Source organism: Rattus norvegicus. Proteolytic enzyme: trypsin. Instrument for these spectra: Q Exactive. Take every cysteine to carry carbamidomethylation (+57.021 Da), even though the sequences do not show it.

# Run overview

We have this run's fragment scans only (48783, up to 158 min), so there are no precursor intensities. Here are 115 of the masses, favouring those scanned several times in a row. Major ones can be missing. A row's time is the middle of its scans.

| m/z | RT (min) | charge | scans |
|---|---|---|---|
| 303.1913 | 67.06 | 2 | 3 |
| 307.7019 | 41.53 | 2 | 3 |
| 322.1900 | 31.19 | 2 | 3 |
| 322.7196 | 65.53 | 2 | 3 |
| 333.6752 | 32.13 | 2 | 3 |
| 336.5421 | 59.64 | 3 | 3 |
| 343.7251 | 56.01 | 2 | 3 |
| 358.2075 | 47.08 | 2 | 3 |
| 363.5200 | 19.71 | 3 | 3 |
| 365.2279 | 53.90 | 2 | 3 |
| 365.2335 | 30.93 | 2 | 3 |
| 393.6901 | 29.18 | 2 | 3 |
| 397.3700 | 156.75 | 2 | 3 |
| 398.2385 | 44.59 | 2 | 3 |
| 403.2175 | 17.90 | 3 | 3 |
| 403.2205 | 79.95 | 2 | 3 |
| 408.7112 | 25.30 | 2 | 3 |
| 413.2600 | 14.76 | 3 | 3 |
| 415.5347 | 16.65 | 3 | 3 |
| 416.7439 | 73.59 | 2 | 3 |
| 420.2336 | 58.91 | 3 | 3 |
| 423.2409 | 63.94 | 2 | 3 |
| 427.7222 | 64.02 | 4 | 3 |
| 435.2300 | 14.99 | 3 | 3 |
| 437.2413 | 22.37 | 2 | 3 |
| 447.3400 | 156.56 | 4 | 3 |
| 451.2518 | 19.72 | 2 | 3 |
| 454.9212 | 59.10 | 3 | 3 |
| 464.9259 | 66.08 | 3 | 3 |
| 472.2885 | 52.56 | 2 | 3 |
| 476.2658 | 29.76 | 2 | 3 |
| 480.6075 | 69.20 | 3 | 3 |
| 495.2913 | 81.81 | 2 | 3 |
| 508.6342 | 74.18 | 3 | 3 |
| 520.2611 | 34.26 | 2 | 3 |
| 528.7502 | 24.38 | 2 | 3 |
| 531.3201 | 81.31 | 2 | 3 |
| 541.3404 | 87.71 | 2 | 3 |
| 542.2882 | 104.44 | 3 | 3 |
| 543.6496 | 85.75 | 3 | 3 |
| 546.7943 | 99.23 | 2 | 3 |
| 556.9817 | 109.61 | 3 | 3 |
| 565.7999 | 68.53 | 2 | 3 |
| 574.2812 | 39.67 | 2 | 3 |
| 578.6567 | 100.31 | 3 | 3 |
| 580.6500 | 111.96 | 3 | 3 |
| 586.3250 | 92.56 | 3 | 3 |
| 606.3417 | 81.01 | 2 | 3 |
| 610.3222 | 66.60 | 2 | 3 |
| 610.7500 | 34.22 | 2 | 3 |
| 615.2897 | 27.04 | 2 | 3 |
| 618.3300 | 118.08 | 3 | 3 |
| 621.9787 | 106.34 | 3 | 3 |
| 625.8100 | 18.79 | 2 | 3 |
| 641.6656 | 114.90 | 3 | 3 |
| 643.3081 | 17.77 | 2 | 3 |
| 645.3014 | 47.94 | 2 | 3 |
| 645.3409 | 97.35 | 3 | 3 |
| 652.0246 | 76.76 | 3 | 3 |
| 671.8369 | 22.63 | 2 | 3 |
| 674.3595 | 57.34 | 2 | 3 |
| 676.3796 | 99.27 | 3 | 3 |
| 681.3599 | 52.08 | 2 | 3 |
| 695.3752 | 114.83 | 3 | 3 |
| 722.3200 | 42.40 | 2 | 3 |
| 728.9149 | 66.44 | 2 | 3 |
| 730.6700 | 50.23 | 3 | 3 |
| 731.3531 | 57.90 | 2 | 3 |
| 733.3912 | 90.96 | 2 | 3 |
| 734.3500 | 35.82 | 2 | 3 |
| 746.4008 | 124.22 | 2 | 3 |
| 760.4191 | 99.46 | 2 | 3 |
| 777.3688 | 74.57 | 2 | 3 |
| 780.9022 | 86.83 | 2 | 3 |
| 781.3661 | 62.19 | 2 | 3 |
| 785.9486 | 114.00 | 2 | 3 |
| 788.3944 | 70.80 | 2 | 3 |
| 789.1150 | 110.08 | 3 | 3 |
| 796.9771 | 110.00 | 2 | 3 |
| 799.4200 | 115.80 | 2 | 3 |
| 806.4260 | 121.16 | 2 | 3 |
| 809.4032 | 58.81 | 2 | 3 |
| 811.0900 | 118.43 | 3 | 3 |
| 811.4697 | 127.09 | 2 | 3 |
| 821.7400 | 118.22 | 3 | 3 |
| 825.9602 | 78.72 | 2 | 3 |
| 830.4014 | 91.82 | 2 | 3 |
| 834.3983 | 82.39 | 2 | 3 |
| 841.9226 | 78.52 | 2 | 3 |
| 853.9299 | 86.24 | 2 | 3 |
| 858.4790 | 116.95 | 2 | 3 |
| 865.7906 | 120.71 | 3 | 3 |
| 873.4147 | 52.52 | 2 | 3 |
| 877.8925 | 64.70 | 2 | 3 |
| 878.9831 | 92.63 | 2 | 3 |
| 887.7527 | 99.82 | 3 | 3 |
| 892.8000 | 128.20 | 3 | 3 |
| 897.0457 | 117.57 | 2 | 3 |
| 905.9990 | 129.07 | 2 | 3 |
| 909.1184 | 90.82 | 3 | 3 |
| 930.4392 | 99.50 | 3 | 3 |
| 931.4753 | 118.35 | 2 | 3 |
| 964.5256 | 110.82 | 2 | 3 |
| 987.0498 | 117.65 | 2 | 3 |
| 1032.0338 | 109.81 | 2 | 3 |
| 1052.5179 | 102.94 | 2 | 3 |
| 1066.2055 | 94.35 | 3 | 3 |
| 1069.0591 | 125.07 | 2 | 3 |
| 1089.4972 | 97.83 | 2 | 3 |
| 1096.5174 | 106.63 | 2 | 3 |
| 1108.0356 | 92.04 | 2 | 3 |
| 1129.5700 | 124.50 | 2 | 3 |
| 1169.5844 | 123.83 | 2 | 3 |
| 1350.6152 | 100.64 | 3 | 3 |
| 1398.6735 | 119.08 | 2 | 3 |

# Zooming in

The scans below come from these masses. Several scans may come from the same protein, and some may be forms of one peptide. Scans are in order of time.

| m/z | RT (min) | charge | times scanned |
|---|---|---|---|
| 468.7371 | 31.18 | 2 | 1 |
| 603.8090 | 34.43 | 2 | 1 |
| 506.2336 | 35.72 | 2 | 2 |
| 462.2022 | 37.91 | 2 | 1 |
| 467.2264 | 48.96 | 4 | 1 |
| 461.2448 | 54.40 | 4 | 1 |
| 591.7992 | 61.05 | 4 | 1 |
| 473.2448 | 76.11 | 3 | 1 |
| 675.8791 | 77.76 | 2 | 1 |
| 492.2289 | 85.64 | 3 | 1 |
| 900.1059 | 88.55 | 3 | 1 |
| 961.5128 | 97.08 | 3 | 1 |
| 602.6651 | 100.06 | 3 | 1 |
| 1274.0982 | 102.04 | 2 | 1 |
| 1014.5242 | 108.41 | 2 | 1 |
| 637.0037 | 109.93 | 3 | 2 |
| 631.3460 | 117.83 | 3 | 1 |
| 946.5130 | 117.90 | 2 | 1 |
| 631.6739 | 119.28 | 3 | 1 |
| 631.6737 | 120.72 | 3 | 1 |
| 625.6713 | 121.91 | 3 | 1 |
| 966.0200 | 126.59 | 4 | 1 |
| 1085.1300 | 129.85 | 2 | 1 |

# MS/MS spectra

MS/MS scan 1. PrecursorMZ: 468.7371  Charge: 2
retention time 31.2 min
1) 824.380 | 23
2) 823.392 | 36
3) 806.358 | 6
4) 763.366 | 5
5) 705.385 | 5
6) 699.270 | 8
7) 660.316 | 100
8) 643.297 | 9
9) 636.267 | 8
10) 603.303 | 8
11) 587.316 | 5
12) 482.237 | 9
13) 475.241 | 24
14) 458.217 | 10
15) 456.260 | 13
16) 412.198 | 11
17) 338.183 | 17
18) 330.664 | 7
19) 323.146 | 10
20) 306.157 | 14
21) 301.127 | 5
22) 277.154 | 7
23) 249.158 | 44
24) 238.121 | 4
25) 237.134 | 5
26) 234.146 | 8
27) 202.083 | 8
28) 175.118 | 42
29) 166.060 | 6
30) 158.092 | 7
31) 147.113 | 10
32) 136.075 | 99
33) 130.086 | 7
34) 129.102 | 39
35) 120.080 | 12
Top hit: LYGQHYR
Match probability: 99%
Explained peaks: {"136.075": "imm(Y)", "158.092": "y1-NH3", "175.118": "y1", "249.158": "a2", "277.154": "b2", "323.146": "internal-GQH", "330.664": "y5++", "338.183": "y2", "412.198": "y6++", "458.217": "y3-NH3", "475.241": "y3", "603.303": "y4", "643.297": "y5-NH3", "660.316": "y5", "806.358": "y6-NH3", "823.392": "y6"}

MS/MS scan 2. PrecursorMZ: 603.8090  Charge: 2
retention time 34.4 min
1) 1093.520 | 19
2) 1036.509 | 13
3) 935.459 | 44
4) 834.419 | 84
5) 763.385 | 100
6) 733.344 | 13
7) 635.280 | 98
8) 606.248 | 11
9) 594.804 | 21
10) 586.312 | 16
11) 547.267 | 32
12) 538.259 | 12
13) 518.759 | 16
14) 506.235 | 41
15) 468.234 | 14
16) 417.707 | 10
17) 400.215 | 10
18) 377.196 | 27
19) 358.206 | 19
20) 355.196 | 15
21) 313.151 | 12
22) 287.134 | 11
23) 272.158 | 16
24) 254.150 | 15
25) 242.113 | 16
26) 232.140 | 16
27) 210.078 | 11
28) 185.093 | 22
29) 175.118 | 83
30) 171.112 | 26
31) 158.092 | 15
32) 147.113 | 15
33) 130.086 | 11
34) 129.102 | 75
Top hit: LGTTAKEEMAR
Match probability: 99%
Explained peaks: {"158.092": "y1-NH3", "171.112": "b2", "175.118": "y1", "254.150": "b3-H2O", "272.158": "b3", "355.196": "b4-H2O", "377.196": "y3", "417.707": "y7++", "468.234": "y8++", "506.235": "y4", "518.759": "y9++", "538.259": "y10-H2O++", "547.267": "y10++", "594.804": "precursor-H2O++", "635.280": "y5", "763.385": "y6", "834.419": "y7", "935.459": "y8", "1036.509": "y9", "1093.520": "y10"}

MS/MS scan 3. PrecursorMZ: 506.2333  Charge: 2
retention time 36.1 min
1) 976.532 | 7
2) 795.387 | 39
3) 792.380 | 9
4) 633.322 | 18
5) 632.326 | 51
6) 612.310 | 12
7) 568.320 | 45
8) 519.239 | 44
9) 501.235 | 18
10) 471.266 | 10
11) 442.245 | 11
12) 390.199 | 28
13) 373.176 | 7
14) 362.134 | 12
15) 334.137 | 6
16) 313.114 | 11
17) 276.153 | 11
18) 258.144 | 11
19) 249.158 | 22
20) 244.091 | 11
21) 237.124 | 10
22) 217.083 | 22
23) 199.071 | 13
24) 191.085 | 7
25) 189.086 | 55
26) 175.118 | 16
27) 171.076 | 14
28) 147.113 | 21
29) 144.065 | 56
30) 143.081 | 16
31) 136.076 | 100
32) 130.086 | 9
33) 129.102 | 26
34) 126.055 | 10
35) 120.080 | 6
Top hit: DTYIENEK
Match probability: 99%
Explained peaks: {"129.102": "y1-H2O", "130.086": "y1-NH3", "136.076": "imm(Y)", "147.113": "y1", "189.086": "a2", "199.071": "b2-H2O", "217.083": "b2", "244.091": "internal-EN", "258.144": "y2-H2O", "276.153": "y2", "362.134": "b3-H2O", "373.176": "y3-NH3", "390.199": "y3", "501.235": "y4-H2O", "519.239": "y4", "632.326": "y5", "795.387": "y6"}

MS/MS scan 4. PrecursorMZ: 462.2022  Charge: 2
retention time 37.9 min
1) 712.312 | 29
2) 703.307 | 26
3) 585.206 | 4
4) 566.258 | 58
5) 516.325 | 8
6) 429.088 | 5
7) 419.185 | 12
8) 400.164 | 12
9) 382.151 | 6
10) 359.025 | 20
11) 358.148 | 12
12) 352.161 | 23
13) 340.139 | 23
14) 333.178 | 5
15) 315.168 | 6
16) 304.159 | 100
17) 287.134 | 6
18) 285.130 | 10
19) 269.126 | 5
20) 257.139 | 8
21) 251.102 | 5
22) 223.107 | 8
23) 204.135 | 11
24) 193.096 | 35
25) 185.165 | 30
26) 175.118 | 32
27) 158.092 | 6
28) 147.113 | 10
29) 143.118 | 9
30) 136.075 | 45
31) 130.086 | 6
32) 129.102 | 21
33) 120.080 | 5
Top hit: GYHFDER
Match probability: 99%
Explained peaks: {"120.080": "imm(F)", "136.075": "imm(Y)", "158.092": "y1-NH3", "175.118": "y1", "193.096": "a2", "257.139": "internal-HF-CO", "285.130": "internal-HF", "287.134": "y2-NH3", "304.159": "y2", "340.139": "b3-H2O", "352.161": "y5++", "358.148": "b3", "419.185": "y3", "566.258": "y4", "703.307": "y5"}

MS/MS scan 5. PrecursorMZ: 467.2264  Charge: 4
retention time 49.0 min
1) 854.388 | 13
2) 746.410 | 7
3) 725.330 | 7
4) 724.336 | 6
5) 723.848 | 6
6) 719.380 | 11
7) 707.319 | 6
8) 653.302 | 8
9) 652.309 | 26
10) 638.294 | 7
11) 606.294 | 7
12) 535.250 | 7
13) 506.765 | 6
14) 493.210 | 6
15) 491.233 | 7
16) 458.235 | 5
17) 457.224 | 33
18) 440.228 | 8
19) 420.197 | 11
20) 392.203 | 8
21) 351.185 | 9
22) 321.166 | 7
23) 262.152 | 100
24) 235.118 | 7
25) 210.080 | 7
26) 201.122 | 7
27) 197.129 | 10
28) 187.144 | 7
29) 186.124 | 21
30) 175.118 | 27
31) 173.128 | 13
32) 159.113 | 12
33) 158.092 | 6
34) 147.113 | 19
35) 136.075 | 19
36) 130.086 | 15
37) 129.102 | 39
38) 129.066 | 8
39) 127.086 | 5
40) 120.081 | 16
Top hit: AGGPHAFSEVPDRAPDSR
Match probability: 99%
Explained peaks: {"120.081": "imm(F)", "129.066": "b2", "158.092": "a3", "175.118": "y1", "197.129": "internal-VP", "235.118": "internal-PH", "262.152": "y2", "351.185": "y6++", "392.203": "a5", "420.197": "b5", "457.224": "y8++", "491.233": "b6", "506.765": "y9++", "606.294": "y11-NH3++", "638.294": "b7", "652.309": "b13-H2O++", "707.319": "b8-H2O", "723.848": "y13++", "725.330": "b8", "854.388": "b9"}

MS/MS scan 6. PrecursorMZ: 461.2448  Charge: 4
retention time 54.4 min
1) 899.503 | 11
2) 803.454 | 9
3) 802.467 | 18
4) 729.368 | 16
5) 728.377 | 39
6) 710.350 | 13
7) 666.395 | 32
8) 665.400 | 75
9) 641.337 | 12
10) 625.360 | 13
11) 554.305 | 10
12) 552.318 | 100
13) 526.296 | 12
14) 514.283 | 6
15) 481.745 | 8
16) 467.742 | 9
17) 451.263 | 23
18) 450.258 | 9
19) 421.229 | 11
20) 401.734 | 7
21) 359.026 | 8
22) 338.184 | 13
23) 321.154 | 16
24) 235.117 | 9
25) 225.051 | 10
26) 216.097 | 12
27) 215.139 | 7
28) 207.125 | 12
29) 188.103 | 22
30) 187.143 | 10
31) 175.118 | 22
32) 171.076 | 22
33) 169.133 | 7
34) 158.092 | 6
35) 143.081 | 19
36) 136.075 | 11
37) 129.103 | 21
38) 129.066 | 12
Top hit: NTSSNRPVSPHLTIYR
Match probability: 99%
Explained peaks: {"136.075": "imm(Y)", "158.092": "y1-NH3", "175.118": "y1", "187.143": "internal-LT-CO", "188.103": "a2", "207.125": "internal-PH-CO", "215.139": "internal-LT", "216.097": "b2", "235.117": "internal-PH", "321.154": "y2-NH3", "338.184": "y2", "401.734": "y6++", "450.258": "y7++", "451.263": "y3", "552.318": "y4", "665.400": "y5", "802.467": "y6", "899.503": "y7"}

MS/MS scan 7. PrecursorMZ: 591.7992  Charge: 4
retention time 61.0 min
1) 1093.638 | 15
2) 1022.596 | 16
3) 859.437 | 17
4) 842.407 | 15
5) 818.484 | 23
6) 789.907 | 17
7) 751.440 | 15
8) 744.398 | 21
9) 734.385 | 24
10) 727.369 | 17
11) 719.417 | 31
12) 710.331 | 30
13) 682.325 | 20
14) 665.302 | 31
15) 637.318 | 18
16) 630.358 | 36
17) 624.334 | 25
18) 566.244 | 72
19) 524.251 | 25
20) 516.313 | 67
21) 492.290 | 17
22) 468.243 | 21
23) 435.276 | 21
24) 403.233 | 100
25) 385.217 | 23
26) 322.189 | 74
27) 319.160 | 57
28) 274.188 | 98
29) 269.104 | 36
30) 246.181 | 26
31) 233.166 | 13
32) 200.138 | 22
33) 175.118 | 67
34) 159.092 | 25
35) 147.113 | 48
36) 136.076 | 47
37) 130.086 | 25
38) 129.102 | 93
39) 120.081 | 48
Top hit: LAHLGVQVKGEDEEDNNLEVR
Match probability: 99%
Explained peaks: {"175.118": "y1", "274.188": "y2", "322.189": "b3", "385.217": "y3-H2O", "403.233": "y3", "435.276": "b4", "492.290": "b5", "516.313": "y4", "624.334": "b12++", "630.358": "y5", "719.417": "b7", "727.369": "y19+++", "744.398": "y6", "818.484": "b8", "842.407": "y7-NH3", "859.437": "y7"}

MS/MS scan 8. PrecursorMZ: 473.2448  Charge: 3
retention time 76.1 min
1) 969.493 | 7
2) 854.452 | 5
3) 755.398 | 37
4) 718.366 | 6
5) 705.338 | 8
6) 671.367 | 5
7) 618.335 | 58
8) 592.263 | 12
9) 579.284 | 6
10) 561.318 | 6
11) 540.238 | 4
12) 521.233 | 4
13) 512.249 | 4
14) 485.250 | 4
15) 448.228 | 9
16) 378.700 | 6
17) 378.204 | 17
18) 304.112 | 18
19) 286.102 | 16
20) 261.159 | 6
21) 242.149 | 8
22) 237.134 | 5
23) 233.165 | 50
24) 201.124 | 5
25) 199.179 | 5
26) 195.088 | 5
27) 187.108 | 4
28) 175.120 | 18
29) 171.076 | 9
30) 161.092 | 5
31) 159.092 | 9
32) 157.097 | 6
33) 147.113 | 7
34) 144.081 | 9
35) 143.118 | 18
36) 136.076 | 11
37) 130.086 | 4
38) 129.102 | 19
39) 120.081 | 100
Top hit: FISTDVHGIWSR
Match probability: 99%
Explained peaks: {"120.081": "imm(F)", "159.092": "imm(W)", "175.120": "y1", "195.088": "internal-HG", "201.124": "internal-IS", "233.165": "a2", "237.134": "internal-VH", "261.159": "b2", "378.204": "y6++", "448.228": "y3", "485.250": "y8++", "561.318": "y4", "579.284": "y10++", "618.335": "y5", "755.398": "y6", "854.452": "y7", "969.493": "y8"}

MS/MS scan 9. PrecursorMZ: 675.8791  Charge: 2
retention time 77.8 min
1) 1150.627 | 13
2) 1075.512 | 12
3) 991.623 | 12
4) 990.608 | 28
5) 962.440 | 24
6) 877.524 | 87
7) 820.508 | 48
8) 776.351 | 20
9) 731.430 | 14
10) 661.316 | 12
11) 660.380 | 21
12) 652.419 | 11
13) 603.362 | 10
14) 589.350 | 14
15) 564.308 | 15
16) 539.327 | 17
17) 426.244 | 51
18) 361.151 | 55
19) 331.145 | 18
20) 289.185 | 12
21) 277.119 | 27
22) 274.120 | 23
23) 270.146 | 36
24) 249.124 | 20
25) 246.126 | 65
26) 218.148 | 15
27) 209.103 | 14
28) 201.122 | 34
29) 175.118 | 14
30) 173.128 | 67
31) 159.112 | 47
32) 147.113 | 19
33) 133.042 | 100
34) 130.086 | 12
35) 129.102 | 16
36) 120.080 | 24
Top hit: SLCLGPALIHAAK
Match probability: 99%
Explained peaks: {"129.102": "y1-H2O", "130.086": "y1-NH3", "133.042": "imm(C(cam))", "147.113": "y1", "173.128": "a2", "201.122": "b2", "209.103": "internal-HA", "218.148": "y2", "246.126": "internal-LC-CO", "274.120": "internal-LC", "289.185": "y3", "361.151": "b3", "426.244": "y4", "539.327": "y5", "603.362": "internal-PALIHA", "652.419": "y6", "820.508": "y8", "877.524": "y9", "990.608": "y10", "1150.627": "y11"}

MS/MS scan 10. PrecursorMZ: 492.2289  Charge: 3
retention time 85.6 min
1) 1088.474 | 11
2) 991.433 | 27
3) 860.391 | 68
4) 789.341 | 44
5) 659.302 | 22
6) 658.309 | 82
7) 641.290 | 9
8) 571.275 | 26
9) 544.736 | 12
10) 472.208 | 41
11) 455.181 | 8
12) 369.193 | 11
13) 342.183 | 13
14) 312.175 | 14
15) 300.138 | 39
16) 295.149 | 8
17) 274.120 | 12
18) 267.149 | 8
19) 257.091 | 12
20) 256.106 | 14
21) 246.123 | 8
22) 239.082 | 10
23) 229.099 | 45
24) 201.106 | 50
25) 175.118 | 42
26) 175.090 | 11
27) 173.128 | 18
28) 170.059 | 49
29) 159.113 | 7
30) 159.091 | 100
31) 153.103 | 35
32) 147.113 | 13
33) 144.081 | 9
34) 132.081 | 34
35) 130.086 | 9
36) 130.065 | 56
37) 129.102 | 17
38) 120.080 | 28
Top hit: WSLPMAMSVCHR
Match probability: 99%
Explained peaks: {"159.091": "imm(W)", "175.118": "y1", "201.106": "internal-PM-CO", "229.099": "internal-PM", "246.123": "a2", "256.106": "b2-H2O", "274.120": "b2", "295.149": "y2-NH3", "300.138": "internal-PMA", "312.175": "y2", "342.183": "internal-LPM", "369.193": "b3-H2O", "455.181": "y3-NH3", "472.208": "y3", "544.736": "y9++", "571.275": "y4", "641.290": "y5-NH3", "658.309": "y5", "789.341": "y6", "860.391": "y7", "991.433": "y8", "1088.474": "y9"}

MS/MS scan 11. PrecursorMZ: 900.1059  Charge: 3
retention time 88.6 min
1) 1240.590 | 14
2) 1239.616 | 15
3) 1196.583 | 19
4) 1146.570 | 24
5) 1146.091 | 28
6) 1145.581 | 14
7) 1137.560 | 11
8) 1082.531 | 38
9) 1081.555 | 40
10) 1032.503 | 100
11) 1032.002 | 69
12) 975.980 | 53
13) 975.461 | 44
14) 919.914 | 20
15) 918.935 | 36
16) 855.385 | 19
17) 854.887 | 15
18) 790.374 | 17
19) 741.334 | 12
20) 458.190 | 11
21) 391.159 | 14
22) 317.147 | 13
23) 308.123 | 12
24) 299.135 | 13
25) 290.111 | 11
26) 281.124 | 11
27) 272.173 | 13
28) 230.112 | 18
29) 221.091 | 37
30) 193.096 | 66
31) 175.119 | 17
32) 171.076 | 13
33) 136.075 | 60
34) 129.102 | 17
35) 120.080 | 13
Top hit: GYSTQVLLQEVYQSPCTMGQRPR
Match probability: 99%
Explained peaks: {"136.075": "imm(Y)", "175.119": "y1", "193.096": "a2", "221.091": "b2", "230.112": "internal-TQ", "272.173": "y2", "290.111": "b3-H2O", "299.135": "internal-STQ-H2O", "308.123": "b3", "317.147": "internal-STQ", "391.159": "b4-H2O", "790.374": "y13++", "854.887": "y14++", "855.385": "y14++ isotope", "918.935": "y15++", "975.461": "y16++", "1032.002": "y17++", "1032.503": "y17++ isotope", "1081.555": "y18++", "1145.581": "y19++", "1146.091": "y19++ isotope", "1239.616": "y21++"}

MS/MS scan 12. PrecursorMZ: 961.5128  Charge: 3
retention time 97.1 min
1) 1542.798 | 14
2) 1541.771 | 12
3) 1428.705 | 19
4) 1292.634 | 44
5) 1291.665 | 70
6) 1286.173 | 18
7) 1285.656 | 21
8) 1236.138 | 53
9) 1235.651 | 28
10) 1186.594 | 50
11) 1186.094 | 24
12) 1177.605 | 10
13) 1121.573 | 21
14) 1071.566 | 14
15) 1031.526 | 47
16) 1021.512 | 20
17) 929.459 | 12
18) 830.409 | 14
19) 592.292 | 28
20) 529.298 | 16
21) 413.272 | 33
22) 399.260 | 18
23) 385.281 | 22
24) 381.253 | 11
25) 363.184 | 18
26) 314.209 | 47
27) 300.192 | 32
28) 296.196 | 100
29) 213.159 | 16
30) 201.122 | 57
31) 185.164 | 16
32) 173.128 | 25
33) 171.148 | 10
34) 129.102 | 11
Top hit: ISIVVETVYTHVLHPYPTQITQSEK
Match probability: 99%
Explained peaks: {"129.102": "y1-H2O", "173.128": "a2", "185.164": "internal-IV-CO", "201.122": "b2", "213.159": "internal-IV", "296.196": "b3-H2O", "300.192": "internal-SIV", "314.209": "b3", "363.184": "y3", "385.281": "a4", "399.260": "internal-SIVV", "413.272": "b4", "592.292": "y5", "1021.512": "y17++", "1031.526": "y9", "1121.573": "y19++", "1177.605": "y20-NH3++", "1186.094": "y20++", "1186.594": "y20++ isotope", "1235.651": "y21++", "1291.665": "y11", "1428.705": "y12", "1541.771": "y13"}

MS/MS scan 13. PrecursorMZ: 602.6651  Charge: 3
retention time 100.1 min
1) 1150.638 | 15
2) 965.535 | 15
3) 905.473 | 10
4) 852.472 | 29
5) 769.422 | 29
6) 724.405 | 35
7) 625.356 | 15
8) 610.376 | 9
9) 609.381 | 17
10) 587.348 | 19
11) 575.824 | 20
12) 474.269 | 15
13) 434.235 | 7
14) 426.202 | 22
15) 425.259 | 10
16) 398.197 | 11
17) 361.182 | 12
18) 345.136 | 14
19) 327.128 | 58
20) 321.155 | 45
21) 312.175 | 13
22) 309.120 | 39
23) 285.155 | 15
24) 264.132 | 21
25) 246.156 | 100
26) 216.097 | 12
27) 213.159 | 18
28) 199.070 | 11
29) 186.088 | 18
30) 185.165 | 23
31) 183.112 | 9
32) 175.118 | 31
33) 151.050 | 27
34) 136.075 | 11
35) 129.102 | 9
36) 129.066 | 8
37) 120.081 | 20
Top hit: ESQVLVGQIQHLLDAR
Match probability: 99%
Explained peaks: {"175.118": "y1", "185.165": "internal-VL-CO", "186.088": "internal-GQ", "199.070": "b2-H2O", "213.159": "internal-VL", "216.097": "internal-SQ", "246.156": "y2", "285.155": "internal-VGQ", "327.128": "b3-H2O", "345.136": "b3", "361.182": "y3", "426.202": "b4-H2O", "474.269": "y4", "575.824": "y10++", "587.348": "y5", "625.356": "y11++", "724.405": "y6", "852.472": "y7", "965.535": "y8", "1150.638": "y10"}

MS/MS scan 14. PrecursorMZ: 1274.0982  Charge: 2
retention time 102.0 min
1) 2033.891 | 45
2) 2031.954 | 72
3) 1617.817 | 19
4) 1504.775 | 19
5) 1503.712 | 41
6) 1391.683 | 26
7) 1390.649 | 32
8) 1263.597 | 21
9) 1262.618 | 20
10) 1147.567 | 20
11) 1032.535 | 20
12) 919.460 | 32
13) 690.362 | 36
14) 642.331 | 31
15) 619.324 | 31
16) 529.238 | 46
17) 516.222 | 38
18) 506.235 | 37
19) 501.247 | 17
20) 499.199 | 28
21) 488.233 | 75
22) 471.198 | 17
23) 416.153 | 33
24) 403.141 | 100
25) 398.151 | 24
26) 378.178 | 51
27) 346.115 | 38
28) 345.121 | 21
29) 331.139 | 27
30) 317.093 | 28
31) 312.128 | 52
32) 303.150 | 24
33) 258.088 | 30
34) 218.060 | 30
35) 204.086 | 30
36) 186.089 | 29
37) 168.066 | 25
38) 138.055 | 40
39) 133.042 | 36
Top hit: NACGIPCSALLQDDITQAIQCAK
Match probability: 99%
Explained peaks: {"133.042": "imm(C(cam))", "186.089": "b2", "218.060": "internal-CG", "258.088": "internal-PC", "331.139": "internal-CGI", "345.121": "internal-PCS", "346.115": "b3", "378.178": "y3", "403.141": "b4", "499.199": "b5-NH3", "506.235": "y4", "516.222": "b5", "529.238": "internal-PCSAL", "619.324": "y5", "690.362": "y6", "919.460": "y8", "1032.535": "y9", "1147.567": "y10", "1262.618": "y11", "1390.649": "y12", "1503.712": "y13", "2031.954": "y18"}

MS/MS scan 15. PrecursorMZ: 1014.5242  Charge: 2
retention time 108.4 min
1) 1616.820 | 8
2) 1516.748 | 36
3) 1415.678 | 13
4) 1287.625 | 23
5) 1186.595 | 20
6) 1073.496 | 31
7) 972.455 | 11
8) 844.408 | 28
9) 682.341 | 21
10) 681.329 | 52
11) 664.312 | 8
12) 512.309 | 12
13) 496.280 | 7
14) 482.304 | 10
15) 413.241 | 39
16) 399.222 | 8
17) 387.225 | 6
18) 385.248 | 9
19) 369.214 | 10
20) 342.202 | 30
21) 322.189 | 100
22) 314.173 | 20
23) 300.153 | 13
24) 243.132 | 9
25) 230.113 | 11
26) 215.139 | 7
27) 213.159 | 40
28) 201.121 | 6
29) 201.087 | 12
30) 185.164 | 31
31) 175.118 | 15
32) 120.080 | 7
Top hit: VLEAVTQTLTQYPFDFR
Match probability: 99%
Explained peaks: {"120.080": "imm(F)", "175.118": "y1", "185.164": "a2", "201.087": "internal-EA", "201.121": "internal-VT", "213.159": "b2", "215.139": "internal-TL", "230.113": "internal-TQ", "243.132": "internal-LE", "300.153": "internal-EAV", "322.189": "y2", "342.202": "b3", "413.241": "b4", "512.309": "b5", "664.312": "y5-NH3", "681.329": "y5", "844.408": "y6", "972.455": "y7", "1073.496": "y8", "1186.595": "y9", "1287.625": "y10", "1415.678": "y11", "1516.748": "y12"}

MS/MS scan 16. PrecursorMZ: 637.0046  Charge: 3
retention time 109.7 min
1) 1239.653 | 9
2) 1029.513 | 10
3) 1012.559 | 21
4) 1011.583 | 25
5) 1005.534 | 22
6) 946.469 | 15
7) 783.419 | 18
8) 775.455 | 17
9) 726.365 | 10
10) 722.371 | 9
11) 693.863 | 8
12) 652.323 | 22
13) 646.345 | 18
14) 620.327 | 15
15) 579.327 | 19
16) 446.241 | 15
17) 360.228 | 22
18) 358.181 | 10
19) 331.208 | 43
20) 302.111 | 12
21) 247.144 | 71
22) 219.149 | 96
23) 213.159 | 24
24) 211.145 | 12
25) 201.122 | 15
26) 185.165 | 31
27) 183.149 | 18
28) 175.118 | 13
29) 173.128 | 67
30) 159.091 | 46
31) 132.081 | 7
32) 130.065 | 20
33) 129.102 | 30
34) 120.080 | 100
Top hit: FVLVFPLM[Oxidation]YHSLN[Deamidated]GVR
Match probability: 85%
Competing matches: FVLVFP[Oxidation]LMYHSLN[Deamidated]GVR 10%
Same sequence; the site is what is uncertain.
Explained peaks, assuming the first: {"120.080": "imm(F)", "173.128": "internal-SL-CO", "175.118": "y1", "183.149": "internal-PL-CO", "185.165": "internal-VL-CO", "201.122": "internal-SL", "211.145": "internal-PL", "213.159": "internal-VL", "219.149": "a2", "247.144": "b2", "331.208": "y3", "358.181": "internal-PLM[Oxidation]", "360.228": "b3", "446.241": "y4", "620.327": "y11-CH4SO++", "646.345": "y6", "652.323": "y11++", "783.419": "y7", "946.469": "y8", "1029.513": "y9-CH4SO"}

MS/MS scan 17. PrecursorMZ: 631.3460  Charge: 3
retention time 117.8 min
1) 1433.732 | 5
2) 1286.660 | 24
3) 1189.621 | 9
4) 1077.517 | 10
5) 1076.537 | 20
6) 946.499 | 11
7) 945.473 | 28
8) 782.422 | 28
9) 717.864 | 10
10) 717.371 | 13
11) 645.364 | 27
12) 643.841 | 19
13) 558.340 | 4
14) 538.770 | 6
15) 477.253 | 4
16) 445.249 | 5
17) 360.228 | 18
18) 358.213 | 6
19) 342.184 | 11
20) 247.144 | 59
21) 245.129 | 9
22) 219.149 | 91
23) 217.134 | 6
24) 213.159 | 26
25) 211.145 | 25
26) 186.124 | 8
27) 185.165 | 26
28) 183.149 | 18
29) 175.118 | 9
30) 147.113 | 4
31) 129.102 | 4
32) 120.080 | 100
Relative to scan 16, this peptide measures about 16.98 Da lighter. The peaks in common include scan 16's b2, b3 and y1. Moved by the same mass, divided by the ion's charge: that scan's y11++ to 643.841.
Top hit: FVLVFPLMYHSLNGVR
Match probability: 99%
Explained peaks: {"120.080": "imm(F)", "175.118": "y1", "183.149": "internal-PL-CO", "185.165": "internal-VL-CO", "211.145": "internal-PL", "213.159": "internal-VL", "217.134": "internal-FP-CO", "219.149": "a2", "245.129": "internal-FP", "247.144": "b2", "342.184": "internal-PLM", "358.213": "internal-FPL", "360.228": "b3", "445.249": "y4", "538.770": "y9++", "558.340": "y5", "643.841": "y11++", "645.364": "y6", "717.371": "y12++", "782.422": "y7", "945.473": "y8", "1076.537": "y9", "1189.621": "y10", "1286.660": "y11", "1433.732": "y12"}

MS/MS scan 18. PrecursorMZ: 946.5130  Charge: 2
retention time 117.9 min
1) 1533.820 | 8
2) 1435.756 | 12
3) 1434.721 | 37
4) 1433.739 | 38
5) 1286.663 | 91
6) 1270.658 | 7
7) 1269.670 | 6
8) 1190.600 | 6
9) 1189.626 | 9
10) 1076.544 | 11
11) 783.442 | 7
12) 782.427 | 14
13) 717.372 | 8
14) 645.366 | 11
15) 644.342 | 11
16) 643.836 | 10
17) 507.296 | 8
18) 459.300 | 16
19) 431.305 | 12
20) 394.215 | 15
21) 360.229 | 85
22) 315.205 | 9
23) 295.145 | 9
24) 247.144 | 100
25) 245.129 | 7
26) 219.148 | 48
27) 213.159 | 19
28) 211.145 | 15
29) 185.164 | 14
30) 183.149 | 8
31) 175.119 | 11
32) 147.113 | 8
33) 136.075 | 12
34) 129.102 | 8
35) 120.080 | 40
Same neutral mass as scan 17, in a different charge state and at about the same time. Shared peaks include that scan's y6, y7, y9, y10, y11, y11++, y12 and y12++.
Top hit: FVLVFPLMYHSLNGVR
Match probability: 99%
Explained peaks: {"120.080": "imm(F)", "136.075": "imm(Y)", "175.119": "y1", "183.149": "internal-PL-CO", "185.164": "internal-VL-CO", "211.145": "internal-PL", "213.159": "internal-VL", "219.148": "a2", "245.129": "internal-FP", "247.144": "b2", "360.229": "b3", "431.305": "a4", "459.300": "b4", "643.836": "y11++", "644.342": "y11++ isotope", "645.366": "y6", "717.372": "y12++", "782.427": "y7", "1076.544": "y9", "1189.626": "y10", "1286.663": "y11", "1433.739": "y12"}

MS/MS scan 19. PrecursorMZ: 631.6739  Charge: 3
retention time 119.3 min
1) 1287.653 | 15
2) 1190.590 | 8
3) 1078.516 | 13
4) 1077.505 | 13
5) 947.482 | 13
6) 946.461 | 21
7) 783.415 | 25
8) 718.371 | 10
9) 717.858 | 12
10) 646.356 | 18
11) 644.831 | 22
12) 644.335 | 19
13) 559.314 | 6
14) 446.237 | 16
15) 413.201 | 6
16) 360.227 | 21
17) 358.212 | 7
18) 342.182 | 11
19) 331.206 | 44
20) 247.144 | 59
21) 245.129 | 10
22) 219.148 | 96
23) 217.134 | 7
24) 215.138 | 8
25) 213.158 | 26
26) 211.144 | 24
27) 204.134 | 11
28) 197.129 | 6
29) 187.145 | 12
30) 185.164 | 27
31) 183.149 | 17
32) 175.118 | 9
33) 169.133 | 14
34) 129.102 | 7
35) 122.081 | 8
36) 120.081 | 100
Compared with scan 17, the neutral mass is about 0.98 Da heavier. The peaks in common include scan 17's b2, b3 and y1. Moved by the same mass: scan 17's y4 to 446.237, y5 to 559.314, y6 to 646.356, y7 to 783.415, y8 to 946.461.
Top hit: FVLVFPLMYHSLN[Deamidated]GVR
Match probability: 99%
Explained peaks: {"120.081": "imm(F)", "175.118": "y1", "183.149": "internal-PL-CO", "185.164": "internal-VL-CO", "211.144": "internal-PL", "213.158": "internal-VL", "217.134": "internal-FP-CO", "219.148": "a2", "245.129": "internal-FP", "247.144": "b2", "331.206": "y3", "342.182": "internal-PLM", "358.212": "internal-FPL", "360.227": "b3", "446.237": "y4", "559.314": "y5", "644.335": "y11++", "644.831": "y11++ isotope", "646.356": "y6", "717.858": "y12++", "783.415": "y7", "946.461": "y8", "1077.505": "y9", "1078.516": "y9 isotope", "1190.590": "y10", "1287.653": "y11"}

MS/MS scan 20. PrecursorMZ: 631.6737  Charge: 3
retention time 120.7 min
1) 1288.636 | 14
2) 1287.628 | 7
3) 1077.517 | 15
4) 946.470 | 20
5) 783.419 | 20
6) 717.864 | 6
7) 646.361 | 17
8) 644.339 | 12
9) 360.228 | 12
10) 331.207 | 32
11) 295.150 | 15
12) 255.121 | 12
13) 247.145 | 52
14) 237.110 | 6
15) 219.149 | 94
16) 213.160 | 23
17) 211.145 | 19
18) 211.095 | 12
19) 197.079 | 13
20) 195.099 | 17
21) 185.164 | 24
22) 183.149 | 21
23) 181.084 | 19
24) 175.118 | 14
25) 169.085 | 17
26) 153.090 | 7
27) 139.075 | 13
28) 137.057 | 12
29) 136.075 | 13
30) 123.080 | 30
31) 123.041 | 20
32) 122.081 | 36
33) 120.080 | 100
The same precursor as scan 19. The peaks in common include scan 19's y3, y6, y7, y8, y9, y11, y11++ and y12++.
Top hit: FVLVFPLMYHSLN[Deamidated]GVR
Match probability: 95%
Explained peaks: {"120.080": "imm(F)", "136.075": "imm(Y)", "175.118": "y1", "183.149": "internal-PL-CO", "185.164": "internal-VL-CO", "211.145": "internal-PL", "213.160": "internal-VL", "219.149": "a2", "247.145": "b2", "331.207": "y3", "360.228": "b3", "644.339": "y11++", "646.361": "y6", "717.864": "y12++", "783.419": "y7", "946.470": "y8", "1077.517": "y9", "1287.628": "y11"}

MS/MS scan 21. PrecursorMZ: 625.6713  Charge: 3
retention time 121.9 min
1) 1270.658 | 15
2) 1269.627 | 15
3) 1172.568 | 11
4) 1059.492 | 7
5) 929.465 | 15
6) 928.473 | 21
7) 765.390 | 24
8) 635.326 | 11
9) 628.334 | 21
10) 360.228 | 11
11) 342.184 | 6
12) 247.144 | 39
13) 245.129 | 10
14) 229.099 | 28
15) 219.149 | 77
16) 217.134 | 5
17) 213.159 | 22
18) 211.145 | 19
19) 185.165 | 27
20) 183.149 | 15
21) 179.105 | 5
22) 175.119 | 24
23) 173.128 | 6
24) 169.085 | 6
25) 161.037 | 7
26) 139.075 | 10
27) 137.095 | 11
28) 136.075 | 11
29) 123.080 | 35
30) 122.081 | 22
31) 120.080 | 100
Compared with scan 18, this peptide measures about 17.02 Da lighter. Recurring here: scan 18's b2, b3 and y1. Shifted by that mass, divided by the ion's charge: that scan's y6 to 628.334, y7 to 765.390, y11 to 1269.627, y11++ to 635.326.
Top hit: FVLVFPLMYHSLN[Ammonia-loss]GVR
Match probability: 70%
Explained peaks: {"120.080": "imm(F)", "136.075": "imm(Y)", "175.119": "y1", "185.165": "internal-VL-CO", "213.159": "internal-VL", "217.134": "internal-LM-CO", "219.149": "a2", "245.129": "internal-LM", "247.144": "b2", "342.184": "internal-PLM", "360.228": "b3", "628.334": "y6", "635.326": "y11++", "765.390": "y7", "928.473": "y8", "1059.492": "y9", "1172.568": "y10", "1269.627": "y11"}

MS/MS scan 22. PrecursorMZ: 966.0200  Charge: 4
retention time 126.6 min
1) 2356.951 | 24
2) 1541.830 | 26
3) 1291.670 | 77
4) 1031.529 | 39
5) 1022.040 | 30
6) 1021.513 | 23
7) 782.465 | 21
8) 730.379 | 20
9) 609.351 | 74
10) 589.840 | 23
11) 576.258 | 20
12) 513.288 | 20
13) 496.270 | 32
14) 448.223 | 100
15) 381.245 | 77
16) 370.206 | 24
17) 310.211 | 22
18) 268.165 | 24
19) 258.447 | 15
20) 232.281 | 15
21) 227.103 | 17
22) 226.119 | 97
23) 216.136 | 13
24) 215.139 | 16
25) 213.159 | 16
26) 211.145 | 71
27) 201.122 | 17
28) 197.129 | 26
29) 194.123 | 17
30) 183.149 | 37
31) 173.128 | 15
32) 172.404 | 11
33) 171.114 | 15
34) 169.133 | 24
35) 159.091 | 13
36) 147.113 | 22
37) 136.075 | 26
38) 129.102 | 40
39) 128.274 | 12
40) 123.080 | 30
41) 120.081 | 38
Top hit: LPVALDPGSKISIVVETVYTHVLHPYPTQITQSEK as its M+1 isotope
Match probability: 90%
Explained peaks: {"129.102": "y1-H2O", "136.075": "imm(Y)", "147.113": "y1", "183.149": "a2", "211.145": "b2", "268.165": "internal-PVA", "310.211": "b3", "370.206": "internal-PGSK", "381.245": "b4", "589.840": "b12++", "609.351": "b6", "1021.513": "y17++", "1031.529": "y9", "1291.670": "y11"}

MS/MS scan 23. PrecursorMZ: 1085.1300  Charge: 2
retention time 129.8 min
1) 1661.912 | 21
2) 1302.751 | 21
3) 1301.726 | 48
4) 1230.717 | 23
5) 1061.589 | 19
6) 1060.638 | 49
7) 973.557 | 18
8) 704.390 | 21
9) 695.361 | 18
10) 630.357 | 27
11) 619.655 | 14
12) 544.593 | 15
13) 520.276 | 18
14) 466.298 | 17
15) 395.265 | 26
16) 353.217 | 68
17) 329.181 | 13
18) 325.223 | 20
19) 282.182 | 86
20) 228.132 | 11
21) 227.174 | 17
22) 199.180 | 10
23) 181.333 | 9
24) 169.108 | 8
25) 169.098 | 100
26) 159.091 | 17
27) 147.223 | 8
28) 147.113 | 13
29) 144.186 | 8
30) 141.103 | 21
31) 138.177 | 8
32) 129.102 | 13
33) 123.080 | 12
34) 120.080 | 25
Top hit: IIPAIATSTAAVSGLVALEMIK
Match probability: 90%
Explained peaks: {"129.102": "y1-H2O", "147.113": "y1", "199.180": "a2", "227.174": "b2", "282.182": "internal-IPA", "329.181": "internal-AAVS", "353.217": "internal-PAIA", "395.265": "b4", "520.276": "y4", "704.390": "y6", "973.557": "y9", "1230.717": "y12", "1301.726": "y13", "1661.912": "y17"}

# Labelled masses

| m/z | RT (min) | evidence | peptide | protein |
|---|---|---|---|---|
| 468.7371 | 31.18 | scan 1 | LYGQHYR | Entpd2 |
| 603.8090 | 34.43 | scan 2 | LGTTAKEEMAR | Sdhc |
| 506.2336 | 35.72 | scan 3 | DTYIENEK | Rpn1 |
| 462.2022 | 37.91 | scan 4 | GYHFDER | Entpd2 |
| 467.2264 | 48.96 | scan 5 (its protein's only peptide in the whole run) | AGGPHAFSEVPDRAPDSR | Tmem119 (rests on one peptide) |
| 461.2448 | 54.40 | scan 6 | NTSSNRPVSPHLTIYR | Sdhc |
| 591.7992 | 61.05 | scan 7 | LAHLGVQVKGEDEEDNNLEVR | Rpn1 |
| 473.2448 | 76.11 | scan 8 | FISTDVHGIWSR | Uba6 |
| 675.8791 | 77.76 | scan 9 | SLCLGPALIHAAK | Sdhc |
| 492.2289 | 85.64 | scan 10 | WSLPMAMSVCHR | Sdhc |
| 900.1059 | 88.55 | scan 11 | GYSTQVLLQEVYQSPCTMGQRPR | Entpd2 |
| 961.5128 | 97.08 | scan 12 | ISIVVETVYTHVLHPYPTQITQSEK | Rpn1 |
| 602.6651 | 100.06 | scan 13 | ESQVLVGQIQHLLDAR | Lgmn |
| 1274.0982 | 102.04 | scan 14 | NACGIPCSALLQDDITQAIQCAK | Lyz1 (or a close relative) |
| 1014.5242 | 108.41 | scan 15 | VLEAVTQTLTQYPFDFR | Entpd2 |
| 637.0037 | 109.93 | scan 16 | FVLVFPLM[Oxidation]YHSLN[Deamidated]GVR (site uncertain) | Sdhc |
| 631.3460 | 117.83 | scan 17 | FVLVFPLMYHSLNGVR | Sdhc |
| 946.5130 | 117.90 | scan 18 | FVLVFPLMYHSLNGVR | Sdhc |
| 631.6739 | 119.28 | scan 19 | FVLVFPLMYHSLN[Deamidated]GVR | Sdhc |
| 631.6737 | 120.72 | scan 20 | FVLVFPLMYHSLN[Deamidated]GVR | Sdhc |
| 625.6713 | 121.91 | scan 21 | FVLVFPLMYHSLN[Ammonia-loss]GVR (uncertain) | Sdhc, if the peptide is right |
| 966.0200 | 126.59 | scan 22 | LPVALDPGSKISIVVETVYTHVLHPYPTQITQSEK as its M+1 isotope | Rpn1 |
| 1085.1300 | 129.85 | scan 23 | IIPAIATSTAAVSGLVALEMIK | Uba6 |

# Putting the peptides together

- Scans 1, 4, 11 and 15: 4 peptides of Ectonucleoside triphosphate diphosphohydrolase 2 (Entpd2, O35795). These scans cover residues 139-155, 228-234, 269-291 and 412-418 of its 495 residues.
- Scans 2, 6, 9, 10, 16, 17, 18, 19 and 20: 5 peptides of Succinate dehydrogenase cytochrome b560 subunit, mitochondrial (Sdhc, F7FI92). These scans cover residues 30-40, 45-72 and 105-133 of its 169 residues. Scan 21 may belong here too.
- Scans 3, 7, 12 and 22: 4 peptides of Dolichyl-diphosphooligosaccharide--protein glycosyltransferase subunit 1 (Rpn1, P07153). These scans cover residues 79-99, 115-149 and 578-585 of its 605 residues.
- Scans 8 and 23: 2 peptides of Ubiquitin-like modifier activating enzyme 6 (Uba6, A0ABK0LTY5). These scans cover residues 447-458 and 1154-1175 of its 1317 residues.